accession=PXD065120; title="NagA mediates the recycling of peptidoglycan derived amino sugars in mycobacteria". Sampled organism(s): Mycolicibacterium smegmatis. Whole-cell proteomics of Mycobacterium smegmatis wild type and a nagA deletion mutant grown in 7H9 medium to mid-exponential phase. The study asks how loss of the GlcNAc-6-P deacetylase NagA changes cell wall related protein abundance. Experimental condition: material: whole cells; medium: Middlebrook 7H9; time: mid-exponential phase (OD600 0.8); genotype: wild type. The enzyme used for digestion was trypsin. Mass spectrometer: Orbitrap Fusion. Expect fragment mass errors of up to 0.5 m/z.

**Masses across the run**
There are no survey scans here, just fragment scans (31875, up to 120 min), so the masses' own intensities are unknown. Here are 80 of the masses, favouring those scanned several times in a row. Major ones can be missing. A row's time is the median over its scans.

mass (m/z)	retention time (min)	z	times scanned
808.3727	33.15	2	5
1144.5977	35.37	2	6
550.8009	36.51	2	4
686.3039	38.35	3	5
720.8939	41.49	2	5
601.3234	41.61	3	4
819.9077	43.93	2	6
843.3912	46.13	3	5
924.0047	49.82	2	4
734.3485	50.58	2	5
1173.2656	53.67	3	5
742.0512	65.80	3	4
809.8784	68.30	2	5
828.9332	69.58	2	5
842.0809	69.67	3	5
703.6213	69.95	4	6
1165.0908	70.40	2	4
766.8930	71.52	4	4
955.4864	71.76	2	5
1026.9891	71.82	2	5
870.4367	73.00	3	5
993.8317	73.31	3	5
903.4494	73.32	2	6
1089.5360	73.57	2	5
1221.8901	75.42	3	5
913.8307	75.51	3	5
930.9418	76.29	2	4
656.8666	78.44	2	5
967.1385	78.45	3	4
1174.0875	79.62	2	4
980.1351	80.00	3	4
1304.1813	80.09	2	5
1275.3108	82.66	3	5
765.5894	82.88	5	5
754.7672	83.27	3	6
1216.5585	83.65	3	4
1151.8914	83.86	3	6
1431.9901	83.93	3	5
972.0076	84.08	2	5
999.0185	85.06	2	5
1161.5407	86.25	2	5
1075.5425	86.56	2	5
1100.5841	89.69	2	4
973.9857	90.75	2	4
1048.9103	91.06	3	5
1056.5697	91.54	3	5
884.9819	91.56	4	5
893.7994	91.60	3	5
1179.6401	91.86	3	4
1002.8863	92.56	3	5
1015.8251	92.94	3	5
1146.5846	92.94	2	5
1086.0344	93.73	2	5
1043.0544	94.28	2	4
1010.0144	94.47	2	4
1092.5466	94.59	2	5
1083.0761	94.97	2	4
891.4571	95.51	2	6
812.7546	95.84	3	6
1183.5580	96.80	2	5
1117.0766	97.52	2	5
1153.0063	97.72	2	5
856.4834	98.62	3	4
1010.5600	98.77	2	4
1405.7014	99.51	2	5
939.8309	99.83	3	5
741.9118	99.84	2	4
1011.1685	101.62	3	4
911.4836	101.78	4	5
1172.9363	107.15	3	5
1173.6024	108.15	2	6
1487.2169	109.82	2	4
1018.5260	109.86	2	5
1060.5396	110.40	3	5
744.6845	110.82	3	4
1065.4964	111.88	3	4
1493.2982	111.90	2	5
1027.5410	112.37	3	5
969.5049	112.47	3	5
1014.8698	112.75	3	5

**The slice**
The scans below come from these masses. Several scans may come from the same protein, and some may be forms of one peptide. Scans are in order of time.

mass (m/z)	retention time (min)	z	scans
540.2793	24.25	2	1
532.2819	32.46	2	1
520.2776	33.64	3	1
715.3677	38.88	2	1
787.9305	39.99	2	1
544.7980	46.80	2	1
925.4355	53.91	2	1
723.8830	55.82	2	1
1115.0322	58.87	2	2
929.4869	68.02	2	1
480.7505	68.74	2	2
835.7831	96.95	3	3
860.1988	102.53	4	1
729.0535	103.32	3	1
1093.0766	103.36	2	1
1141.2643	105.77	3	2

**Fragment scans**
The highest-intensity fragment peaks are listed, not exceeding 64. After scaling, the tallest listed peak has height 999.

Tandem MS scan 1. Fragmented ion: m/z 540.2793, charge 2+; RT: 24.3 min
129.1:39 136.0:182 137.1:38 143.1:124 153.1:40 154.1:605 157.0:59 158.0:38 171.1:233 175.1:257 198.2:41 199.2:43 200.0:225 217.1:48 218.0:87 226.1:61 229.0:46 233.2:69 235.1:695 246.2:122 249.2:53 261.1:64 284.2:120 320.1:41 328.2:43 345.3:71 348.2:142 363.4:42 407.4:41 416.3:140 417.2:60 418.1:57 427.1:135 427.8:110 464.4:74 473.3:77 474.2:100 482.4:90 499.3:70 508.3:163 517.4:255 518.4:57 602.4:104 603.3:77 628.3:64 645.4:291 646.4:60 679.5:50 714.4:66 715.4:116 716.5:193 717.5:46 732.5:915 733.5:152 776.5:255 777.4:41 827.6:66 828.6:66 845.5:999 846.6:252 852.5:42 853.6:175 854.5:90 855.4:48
Possible peptides:
- SM[Oxidation]LSQTAVAR: 99%
Ion assignments:
175.1,y1
217.1,b2-H2O
235.1,b2
246.2,y2
320.1,a3
328.2,y3-NH3
345.3,y3
348.2,b3
416.3,y4
499.3,y5-H2O
517.4,y5
518.4,y5 M+1
628.3,y6-NH3
645.4,y6
714.4,y7-H2O
715.4,y7-NH3
732.5,y7
733.5,y7 M+1
845.5,y8
846.6,y8 M+1

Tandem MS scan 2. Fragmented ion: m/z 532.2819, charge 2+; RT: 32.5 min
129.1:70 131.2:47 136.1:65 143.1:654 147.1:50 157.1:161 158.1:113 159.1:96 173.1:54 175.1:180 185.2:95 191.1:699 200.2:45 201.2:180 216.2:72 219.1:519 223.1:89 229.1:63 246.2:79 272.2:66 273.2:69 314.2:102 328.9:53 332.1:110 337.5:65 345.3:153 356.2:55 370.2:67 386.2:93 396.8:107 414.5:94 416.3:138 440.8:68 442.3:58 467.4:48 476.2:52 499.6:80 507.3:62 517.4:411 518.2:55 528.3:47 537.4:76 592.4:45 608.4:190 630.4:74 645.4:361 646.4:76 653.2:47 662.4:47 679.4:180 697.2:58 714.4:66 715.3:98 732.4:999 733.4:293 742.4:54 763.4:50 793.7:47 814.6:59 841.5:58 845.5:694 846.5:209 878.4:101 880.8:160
Against scan 1, the neutral mass is about 15.99 Da lighter. Shared peaks include that scan's y1, y2, y3, y4, y5, y6, y7 and y8. Moved by the same mass: scan 1's b2 to 219.1, b3 to 332.1.
Possible peptides:
- SMLSQTAVAR: 99%
Ion assignments:
157.1,y1-H2O
175.1,y1
191.1,a2
201.2,b2-H2O
219.1,b2
229.1,y2-NH3
246.2,y2
314.2,b3-H2O
332.1,b3
345.3,y3
414.5,y8-H2O(2+)
416.3,y4
517.4,y5
518.2,y5 M+1
630.4,b6-H2O
645.4,y6
646.4,y6 M+1
714.4,y7-H2O
715.3,y7-NH3
732.4,y7
733.4,y7 M+1
845.5,y8
846.5,y8 M+1

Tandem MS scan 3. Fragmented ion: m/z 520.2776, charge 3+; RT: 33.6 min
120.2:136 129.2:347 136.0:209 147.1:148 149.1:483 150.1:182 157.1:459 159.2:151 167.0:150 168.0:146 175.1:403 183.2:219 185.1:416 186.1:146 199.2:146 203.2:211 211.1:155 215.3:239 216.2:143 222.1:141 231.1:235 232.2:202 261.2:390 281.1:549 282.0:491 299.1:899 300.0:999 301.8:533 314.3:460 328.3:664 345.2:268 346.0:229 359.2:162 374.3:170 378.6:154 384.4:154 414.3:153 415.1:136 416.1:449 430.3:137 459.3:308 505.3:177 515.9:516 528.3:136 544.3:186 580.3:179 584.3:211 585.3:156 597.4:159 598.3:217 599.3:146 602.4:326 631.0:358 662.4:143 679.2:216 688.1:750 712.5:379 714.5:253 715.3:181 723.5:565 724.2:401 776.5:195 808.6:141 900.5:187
Possible peptides:
- IANTEITVDGDRVR: 99%
Ion assignments:
157.1,a2 or y1-H2O
175.1,y1
185.1,b2
299.1,b3
301.8,y5(2+)
359.2,y6(2+)
430.3,y3
459.3,y8(2+)
515.9,y9(2+)
528.3,y4-NH3
580.3,y10(2+)
584.3,y5-H2O
602.4,y5
631.0,y11(2+)
688.1,y12(2+)
723.5,y13(2+)

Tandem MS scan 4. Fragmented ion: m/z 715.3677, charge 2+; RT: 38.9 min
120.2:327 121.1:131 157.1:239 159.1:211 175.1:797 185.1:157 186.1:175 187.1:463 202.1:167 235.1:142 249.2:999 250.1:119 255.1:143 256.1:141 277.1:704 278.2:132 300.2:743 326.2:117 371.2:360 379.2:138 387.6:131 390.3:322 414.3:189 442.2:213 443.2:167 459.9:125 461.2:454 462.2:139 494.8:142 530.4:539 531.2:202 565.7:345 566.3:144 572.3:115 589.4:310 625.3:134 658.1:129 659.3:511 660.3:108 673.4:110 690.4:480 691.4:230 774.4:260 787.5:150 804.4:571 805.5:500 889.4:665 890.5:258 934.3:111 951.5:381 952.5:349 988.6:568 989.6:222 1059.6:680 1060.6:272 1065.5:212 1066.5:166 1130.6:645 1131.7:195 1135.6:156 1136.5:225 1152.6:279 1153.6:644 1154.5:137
Possible peptides:
- DALAAVDDKQLDR: 99%
Ion assignments:
157.1,y1-H2O
159.1,a2
175.1,y1
187.1,b2
300.2,b3
371.2,b4
387.6,y6(2+)
414.3,a5
442.2,b5
494.8,y8(2+)
530.4,y9(2+)
565.7,y10(2+)
658.1,y12(2+)
659.3,y5
660.3,y5 M+1
774.4,y6
889.4,y7
890.5,y7 M+1
988.6,y8
989.6,y8 M+1
1059.6,y9
1060.6,y9 M+1
1130.6,y10
1131.7,y10 M+1

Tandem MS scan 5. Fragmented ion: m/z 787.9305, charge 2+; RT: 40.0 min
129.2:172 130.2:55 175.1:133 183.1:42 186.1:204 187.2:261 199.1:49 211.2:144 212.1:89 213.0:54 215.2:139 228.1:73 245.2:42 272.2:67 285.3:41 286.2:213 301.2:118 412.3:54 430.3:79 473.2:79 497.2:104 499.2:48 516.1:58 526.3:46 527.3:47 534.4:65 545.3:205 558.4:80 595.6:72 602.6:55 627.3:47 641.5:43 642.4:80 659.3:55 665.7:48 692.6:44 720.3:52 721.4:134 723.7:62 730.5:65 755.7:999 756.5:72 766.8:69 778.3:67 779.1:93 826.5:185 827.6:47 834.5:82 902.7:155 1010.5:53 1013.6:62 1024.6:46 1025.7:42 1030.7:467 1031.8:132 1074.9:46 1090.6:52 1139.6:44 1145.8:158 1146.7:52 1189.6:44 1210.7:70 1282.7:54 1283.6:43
Possible peptides:
- DEGKDPVLYVVGRK: 99%
Ion assignments:
129.2,y1-H2O
228.1,b2-NH3
245.2,b2
285.3,y2-H2O
286.2,y2-NH3
412.3,b4-H2O
430.3,b4
527.3,b5-H2O
545.3,b5
558.4,y5
642.4,b6
721.4,y6
730.5,y13(2+)
779.1,p-H2O(2+)
826.5,a8
834.5,y7
1013.6,y9-NH3
1030.7,y9
1031.8,y9 M+1
1145.8,y10
1146.7,y10 M+1

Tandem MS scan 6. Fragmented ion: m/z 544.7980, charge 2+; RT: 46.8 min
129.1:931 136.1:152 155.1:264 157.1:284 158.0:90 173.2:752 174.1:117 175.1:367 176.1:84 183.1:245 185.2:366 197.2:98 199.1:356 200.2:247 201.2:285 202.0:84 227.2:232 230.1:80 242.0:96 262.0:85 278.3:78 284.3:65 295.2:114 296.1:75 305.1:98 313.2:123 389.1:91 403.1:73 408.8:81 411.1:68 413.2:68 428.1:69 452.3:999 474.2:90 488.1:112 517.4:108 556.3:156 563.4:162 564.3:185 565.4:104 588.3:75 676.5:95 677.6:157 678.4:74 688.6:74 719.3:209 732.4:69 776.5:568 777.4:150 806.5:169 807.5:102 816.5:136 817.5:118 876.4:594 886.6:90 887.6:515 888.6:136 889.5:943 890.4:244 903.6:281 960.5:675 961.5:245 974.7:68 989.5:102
Possible peptides:
- KALGYFSFR: 99%
Ion assignments:
136.1,Y immonium
157.1,y1-H2O
175.1,y1
183.1,b2-NH3
200.2,b2
313.2,b3
556.3,y4
719.3,y5
776.5,y6
777.4,y6 M+1
889.5,y7
890.4,y7 M+1
960.5,y8
961.5,y8 M+1

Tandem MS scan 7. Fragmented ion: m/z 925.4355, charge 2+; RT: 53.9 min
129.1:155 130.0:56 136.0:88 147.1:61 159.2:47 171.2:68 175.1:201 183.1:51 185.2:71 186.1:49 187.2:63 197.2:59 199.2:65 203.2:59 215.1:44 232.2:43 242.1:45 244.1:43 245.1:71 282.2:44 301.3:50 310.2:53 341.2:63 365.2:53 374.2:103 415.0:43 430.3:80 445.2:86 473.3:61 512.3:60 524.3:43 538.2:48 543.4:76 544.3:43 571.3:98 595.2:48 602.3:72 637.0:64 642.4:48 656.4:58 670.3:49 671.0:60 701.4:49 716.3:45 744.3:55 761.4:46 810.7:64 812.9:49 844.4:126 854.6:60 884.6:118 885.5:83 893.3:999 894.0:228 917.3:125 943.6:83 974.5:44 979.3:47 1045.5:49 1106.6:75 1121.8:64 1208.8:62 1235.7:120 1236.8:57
Possible peptides:
- AAPM[Oxidation]EVEYVGEVETGPR: 90%
Ion assignments:
136.0,Y immonium
175.1,y1
430.3,y4
716.3,a7
744.3,b7
844.4,y8
854.6,y15(2+)
917.3,p-NH3(2+)
943.6,y9
1045.5,b10-H2O
1106.6,y10
1235.7,y11
1236.8,y11 M+1

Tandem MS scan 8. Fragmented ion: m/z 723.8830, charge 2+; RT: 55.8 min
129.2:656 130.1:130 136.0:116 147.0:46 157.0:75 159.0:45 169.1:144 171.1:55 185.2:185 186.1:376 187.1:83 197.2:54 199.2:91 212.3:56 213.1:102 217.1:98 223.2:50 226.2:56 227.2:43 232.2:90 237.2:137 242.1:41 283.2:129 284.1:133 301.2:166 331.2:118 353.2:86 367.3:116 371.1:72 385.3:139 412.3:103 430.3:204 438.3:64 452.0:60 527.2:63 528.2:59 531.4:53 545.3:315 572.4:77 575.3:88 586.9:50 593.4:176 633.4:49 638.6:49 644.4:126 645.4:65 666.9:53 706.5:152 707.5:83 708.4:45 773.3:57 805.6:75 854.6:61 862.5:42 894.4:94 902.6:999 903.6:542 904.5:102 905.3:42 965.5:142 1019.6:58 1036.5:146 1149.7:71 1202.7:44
Against scan 5, the neutral mass is about 128.10 Da lighter. The peaks in common include that scan's b5. Moved by the same mass: scan 5's y6 to 593.4 (y5 here), y7 to 706.5 (y6 here), y9 to 902.6 (y8 here).
Possible peptides:
- DEGKDPVLYVVGR: 99%
Ion assignments:
136.0,Y immonium
217.1,a2
232.2,y2
284.1,b3-H2O
331.2,y3
412.3,y4-H2O or b4-H2O
430.3,b4 or y4
452.0,y8(2+)
527.2,b5-H2O
545.3,b5
575.3,y5-H2O
593.4,y5
706.5,y6
707.5,y6 M+1
805.6,y7
854.6,b8
902.6,y8
903.6,y8 M+1
1202.7,y11

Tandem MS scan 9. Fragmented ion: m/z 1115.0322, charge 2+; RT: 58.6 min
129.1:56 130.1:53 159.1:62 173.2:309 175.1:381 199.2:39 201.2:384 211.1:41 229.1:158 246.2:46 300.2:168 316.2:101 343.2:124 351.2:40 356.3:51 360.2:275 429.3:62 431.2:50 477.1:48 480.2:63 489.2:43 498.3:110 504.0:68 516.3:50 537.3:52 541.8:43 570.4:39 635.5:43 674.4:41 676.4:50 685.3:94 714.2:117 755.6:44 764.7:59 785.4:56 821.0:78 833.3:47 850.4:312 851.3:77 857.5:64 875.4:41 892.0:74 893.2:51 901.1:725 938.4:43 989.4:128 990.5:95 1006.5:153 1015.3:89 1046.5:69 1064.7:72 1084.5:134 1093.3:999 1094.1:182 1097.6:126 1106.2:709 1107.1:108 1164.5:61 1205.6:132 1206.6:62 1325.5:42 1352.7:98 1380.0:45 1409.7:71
Possible peptides:
- TVVESWTGFSERPTYENAR: 99%
Ion assignments:
159.1,W immonium
173.2,a2
175.1,y1
201.2,b2
229.1,y2-NH3
246.2,y2
300.2,b3
343.2,y3-NH3
360.2,y3
429.3,b4
489.2,y4
498.3,b5-H2O
516.3,b5
674.4,a6
685.3,y11(2+) or b6-NH3
714.2,y12(2+)
785.4,b7-H2O
833.3,y7-NH3
850.4,y7
851.3,y7 M+1
857.5,y14(2+)
892.0,y15-H2O(2+)
901.1,y15(2+)
989.4,b9-H2O or y8-NH3
1006.5,y8
1015.3,y17(2+)
1064.7,y18(2+)
1106.2,p-H2O(2+)
1205.6,y10-NH3 or b11-H2O
1352.7,y11-NH3
1409.7,y12-NH3

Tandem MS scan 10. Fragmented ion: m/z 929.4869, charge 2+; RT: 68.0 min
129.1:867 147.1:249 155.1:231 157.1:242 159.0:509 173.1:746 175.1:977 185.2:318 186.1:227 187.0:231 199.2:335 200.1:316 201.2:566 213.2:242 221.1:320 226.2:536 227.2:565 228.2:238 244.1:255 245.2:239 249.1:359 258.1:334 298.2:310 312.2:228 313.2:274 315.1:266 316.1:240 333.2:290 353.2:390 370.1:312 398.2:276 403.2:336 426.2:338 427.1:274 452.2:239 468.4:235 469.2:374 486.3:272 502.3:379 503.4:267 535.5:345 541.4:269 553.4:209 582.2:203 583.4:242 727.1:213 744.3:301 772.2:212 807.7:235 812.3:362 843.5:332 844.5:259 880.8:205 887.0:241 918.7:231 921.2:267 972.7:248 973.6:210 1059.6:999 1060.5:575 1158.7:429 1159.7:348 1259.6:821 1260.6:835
Possible peptides:
- IANGSGVTVSEVNQLVDR: 99%
Ion assignments:
157.1,a2 or y1-H2O
175.1,y1
185.2,b2
426.2,b5-NH3
502.3,y4
582.2,b7-NH3
744.3,y6
843.5,y7
972.7,y8
1059.6,y9
1060.5,y9 M+1
1158.7,y10
1159.7,y10 M+1
1259.6,y11

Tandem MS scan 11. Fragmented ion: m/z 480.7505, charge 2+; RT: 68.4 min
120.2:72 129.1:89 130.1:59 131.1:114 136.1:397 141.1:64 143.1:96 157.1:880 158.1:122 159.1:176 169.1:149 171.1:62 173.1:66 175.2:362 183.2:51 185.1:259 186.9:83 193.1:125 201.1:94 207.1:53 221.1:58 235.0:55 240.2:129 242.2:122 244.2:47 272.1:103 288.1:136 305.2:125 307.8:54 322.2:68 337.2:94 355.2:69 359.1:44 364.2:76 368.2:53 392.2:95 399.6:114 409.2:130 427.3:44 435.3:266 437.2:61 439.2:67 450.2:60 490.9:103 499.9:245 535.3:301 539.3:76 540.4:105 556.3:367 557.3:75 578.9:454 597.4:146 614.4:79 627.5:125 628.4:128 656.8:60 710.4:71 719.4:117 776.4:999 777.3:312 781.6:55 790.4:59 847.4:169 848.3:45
Compared with scan 6, the neutral mass is about 128.10 Da lighter. The peaks in common include that scan's y1, y4, y5 and y6. Moved by the same mass: scan 6's b3 to 185.1 (b2 here).
Possible peptides:
- ALGYFSFR: 99%
Ion assignments:
120.2,F immonium
136.1,Y immonium
157.1,a2
175.2,y1
185.1,b2
242.2,b3
305.2,y2-NH3
322.2,y2
392.2,y3-NH3
409.2,y3
539.3,y4-NH3
556.3,y4
557.3,y4 M+1
719.4,y5
776.4,y6
777.3,y6 M+1

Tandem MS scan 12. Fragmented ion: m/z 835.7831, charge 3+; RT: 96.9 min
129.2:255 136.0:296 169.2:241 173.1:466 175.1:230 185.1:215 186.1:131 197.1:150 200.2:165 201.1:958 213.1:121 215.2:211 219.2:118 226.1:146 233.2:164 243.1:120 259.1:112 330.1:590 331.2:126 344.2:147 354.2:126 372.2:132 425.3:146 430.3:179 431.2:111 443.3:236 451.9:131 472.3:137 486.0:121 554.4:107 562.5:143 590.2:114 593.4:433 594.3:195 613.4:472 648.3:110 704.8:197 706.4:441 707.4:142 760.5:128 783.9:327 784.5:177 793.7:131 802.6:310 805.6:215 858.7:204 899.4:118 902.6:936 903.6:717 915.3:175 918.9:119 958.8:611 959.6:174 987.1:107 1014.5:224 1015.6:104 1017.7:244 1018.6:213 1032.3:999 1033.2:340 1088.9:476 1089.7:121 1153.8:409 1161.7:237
Against scan 8, the neutral mass is about 1058.58 Da heavier. Recurring here: scan 8's y3, y5, y6, y7, y8 and y8(2+).
Possible peptides:
- AEELFSLLRDEGKDPVLYVVGR: 99%
Ion assignments:
136.0,Y immonium
173.1,a2
175.1,y1
201.1,b2
215.2,y2-NH3
330.1,b3
331.2,y3
425.3,b4-H2O
430.3,y4
443.3,b4
451.9,y8(2+)
590.2,b5
593.4,y5
594.3,y5 M+1
706.4,y6
707.4,y6 M+1
802.6,b14(2+)
805.6,y7
858.7,y15(2+)
902.6,y8
915.3,y16(2+)
958.8,y17(2+)
1017.7,y9
1032.3,y18(2+)
1088.9,y19(2+)

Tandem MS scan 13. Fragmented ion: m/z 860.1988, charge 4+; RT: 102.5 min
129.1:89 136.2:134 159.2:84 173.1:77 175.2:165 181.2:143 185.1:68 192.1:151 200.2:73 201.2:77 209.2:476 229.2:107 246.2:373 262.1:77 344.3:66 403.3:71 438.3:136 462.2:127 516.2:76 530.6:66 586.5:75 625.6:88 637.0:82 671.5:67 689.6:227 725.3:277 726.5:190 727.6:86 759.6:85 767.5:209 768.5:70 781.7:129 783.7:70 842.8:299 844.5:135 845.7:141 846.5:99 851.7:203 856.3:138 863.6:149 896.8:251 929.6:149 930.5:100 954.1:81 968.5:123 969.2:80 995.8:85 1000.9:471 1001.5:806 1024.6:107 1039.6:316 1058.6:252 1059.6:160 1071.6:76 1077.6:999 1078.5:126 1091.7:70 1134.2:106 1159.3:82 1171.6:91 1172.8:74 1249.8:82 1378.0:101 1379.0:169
Possible peptides:
- VEAARPYAAEITNM[Oxidation]LTELAGASALDHPLLVER: 99%
Ion assignments:
136.2,Y immonium
175.2,y1
201.2,a2
229.2,b2
403.3,y3
586.5,b11(2+)
625.6,y11(2+)
637.0,b12(2+)
689.6,y13(2+)
726.5,y6
727.6,y6 M+1
767.5,b14(2+)
781.7,y15(2+)
863.6,y7
896.8,y17(2+)
929.6,b9
930.5,b9 M+1
995.8,b18(2+)
1058.6,b10
1091.7,y9
1134.2,y21(2+)
1171.6,b11
1172.8,b11 M+1
1249.8,y11

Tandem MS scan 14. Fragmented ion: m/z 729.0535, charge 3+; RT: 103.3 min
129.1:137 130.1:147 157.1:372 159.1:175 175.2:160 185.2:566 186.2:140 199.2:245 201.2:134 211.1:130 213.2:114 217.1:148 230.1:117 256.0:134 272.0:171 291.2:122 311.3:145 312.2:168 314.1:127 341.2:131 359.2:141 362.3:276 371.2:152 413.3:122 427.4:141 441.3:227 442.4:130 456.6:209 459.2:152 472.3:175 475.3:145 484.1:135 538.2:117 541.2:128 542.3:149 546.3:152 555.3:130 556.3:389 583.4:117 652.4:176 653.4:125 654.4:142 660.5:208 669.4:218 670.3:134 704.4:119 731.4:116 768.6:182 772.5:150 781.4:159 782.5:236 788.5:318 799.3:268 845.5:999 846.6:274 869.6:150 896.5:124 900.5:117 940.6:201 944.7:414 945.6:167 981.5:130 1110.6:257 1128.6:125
Possible peptides:
- QAQITQEISEIVGGANALAGSK: 99%
Ion assignments:
291.2,y3
362.3,y4
413.3,a4
441.3,b4
475.3,y5
542.3,b5
546.3,y6
660.5,y7
731.4,y8
782.5,b7-NH3
788.5,y9
845.5,y10
846.6,y10 M+1
944.7,y11
945.6,y11 M+1
1110.6,b10-H2O
1128.6,b10

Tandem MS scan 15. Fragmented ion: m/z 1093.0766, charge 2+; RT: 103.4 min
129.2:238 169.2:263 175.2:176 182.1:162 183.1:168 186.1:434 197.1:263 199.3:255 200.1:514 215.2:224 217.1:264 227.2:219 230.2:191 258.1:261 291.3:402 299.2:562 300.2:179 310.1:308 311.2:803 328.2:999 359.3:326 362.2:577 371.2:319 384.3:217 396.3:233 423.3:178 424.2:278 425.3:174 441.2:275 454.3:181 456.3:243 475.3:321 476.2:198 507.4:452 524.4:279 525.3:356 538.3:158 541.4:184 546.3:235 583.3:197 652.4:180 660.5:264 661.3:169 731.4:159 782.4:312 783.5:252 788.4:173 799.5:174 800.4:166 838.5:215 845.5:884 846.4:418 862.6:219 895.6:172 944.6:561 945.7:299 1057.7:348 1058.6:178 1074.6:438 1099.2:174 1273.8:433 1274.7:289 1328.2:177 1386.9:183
The same neutral mass as scan 14, at another charge and at about the same time. Shared peaks include that scan's y4, y5, y6, y7, y8, y9, y10 and y11.
Possible peptides:
- QAQITQEISEIVGGANALAGSK: 99%
Ion assignments:
129.2,y1-H2O
182.1,b2-H2O
183.1,b2-NH3
200.1,b2
217.1,y2-NH3
291.3,y3
310.1,b3-H2O
311.2,b3-NH3
328.2,b3
362.2,y4
423.3,b4-H2O
424.2,b4-NH3
441.2,b4
475.3,y5
524.4,b5-H2O
525.3,b5-NH3
546.3,y6
652.4,b6-H2O
660.5,y7
731.4,y8
782.4,b7-NH3
788.4,y9
799.5,b7
845.5,y10
846.4,y10 M+1
895.6,b8-NH3
944.6,y11
945.7,y11 M+1
1057.7,y12
1058.6,y12 M+1
1273.8,y14
1274.7,y14 M+1
1386.9,y15

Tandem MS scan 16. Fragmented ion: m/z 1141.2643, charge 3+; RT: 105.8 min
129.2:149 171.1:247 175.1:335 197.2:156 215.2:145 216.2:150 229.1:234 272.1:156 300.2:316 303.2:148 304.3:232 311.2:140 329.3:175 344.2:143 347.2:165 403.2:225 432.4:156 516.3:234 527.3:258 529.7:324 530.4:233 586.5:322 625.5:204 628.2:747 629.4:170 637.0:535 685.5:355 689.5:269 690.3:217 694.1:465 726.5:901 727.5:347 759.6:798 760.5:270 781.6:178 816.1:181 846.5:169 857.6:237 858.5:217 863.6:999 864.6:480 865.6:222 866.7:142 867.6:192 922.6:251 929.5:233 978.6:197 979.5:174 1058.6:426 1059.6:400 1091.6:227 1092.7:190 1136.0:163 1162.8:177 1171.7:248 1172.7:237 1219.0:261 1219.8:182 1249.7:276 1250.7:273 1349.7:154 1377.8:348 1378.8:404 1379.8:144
Relative to scan 13, the neutral mass is about 16.00 Da lighter. Recurring here: that scan's y3, y6, y7, y9, y11, y11(2+), y13(2+) and y15(2+). Moved by the same mass, divided by the ion's charge: scan 13's b14(2+) to 759.6.
Possible peptides:
- VEAARPYAAEITNMLTELAGASALDHPLLVER: 99%
Ion assignments:
175.1,y1
229.1,b2
272.1,a3
300.2,b3
304.3,y2
403.2,y3
432.4,y7(2+)
516.3,y4
527.3,b5
529.7,b10(2+)
586.5,b11(2+)
625.5,y11(2+)
629.4,y5
637.0,b12(2+)
689.5,y13(2+)
694.1,b13(2+)
726.5,y6
727.5,y6 M+1
759.6,b14(2+)
781.6,y15(2+)
816.1,b15(2+)
846.5,y16(2+) or y7-NH3
857.6,b16-H2O(2+)
863.6,y7
864.6,y7 M+1
929.5,b9
978.6,y8
1058.6,b10
1091.6,y9
1092.7,y9 M+1
1162.8,y10
1171.7,b11
1249.7,y11
1250.7,y11 M+1
1377.8,y13

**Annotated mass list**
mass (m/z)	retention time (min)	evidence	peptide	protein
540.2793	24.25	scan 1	SM[Oxidation]LSQTAVAR	atpG
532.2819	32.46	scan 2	SMLSQTAVAR	atpG
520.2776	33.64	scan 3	IANTEITVDGDRVR	murB
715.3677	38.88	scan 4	DALAAVDDKQLDR	ffh
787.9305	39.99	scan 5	DEGKDPVLYVVGRK	atpG
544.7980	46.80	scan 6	KALGYFSFR	atpG
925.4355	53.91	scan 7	AAPM[Oxidation]EVEYVGEVETGPR	atpG
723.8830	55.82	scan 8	DEGKDPVLYVVGR	atpG
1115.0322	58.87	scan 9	TVVESWTGFSERPTYENAR	atpG
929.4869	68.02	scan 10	IANGSGVTVSEVNQLVDR	ffh
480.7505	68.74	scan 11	ALGYFSFR	atpG
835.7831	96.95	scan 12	AEELFSLLRDEGKDPVLYVVGR	atpG
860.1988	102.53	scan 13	VEAARPYAAEITNM[Oxidation]LTELAGASALDHPLLVER	atpG
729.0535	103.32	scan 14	QAQITQEISEIVGGANALAGSK	atpG
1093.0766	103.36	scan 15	QAQITQEISEIVGGANALAGSK	atpG
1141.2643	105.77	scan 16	VEAARPYAAEITNMLTELAGASALDHPLLVER	atpG

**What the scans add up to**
- Scans 1, 2, 5, 6, 7, 8, 9, 11, 12, 13, 14, 15 and 16: 10 peptides of ATP synthase gamma chain (atpG, A0R201). These scans cover residues 40-71, 100-130, 133-151, 192-201, 203-219 and 286-307 of its 307 residues.
- Scans 4 and 10: 2 peptides of Signal recognition particle protein (ffh, A0QV32). These scans cover residues 373-385 and 412-429 of its 522 residues.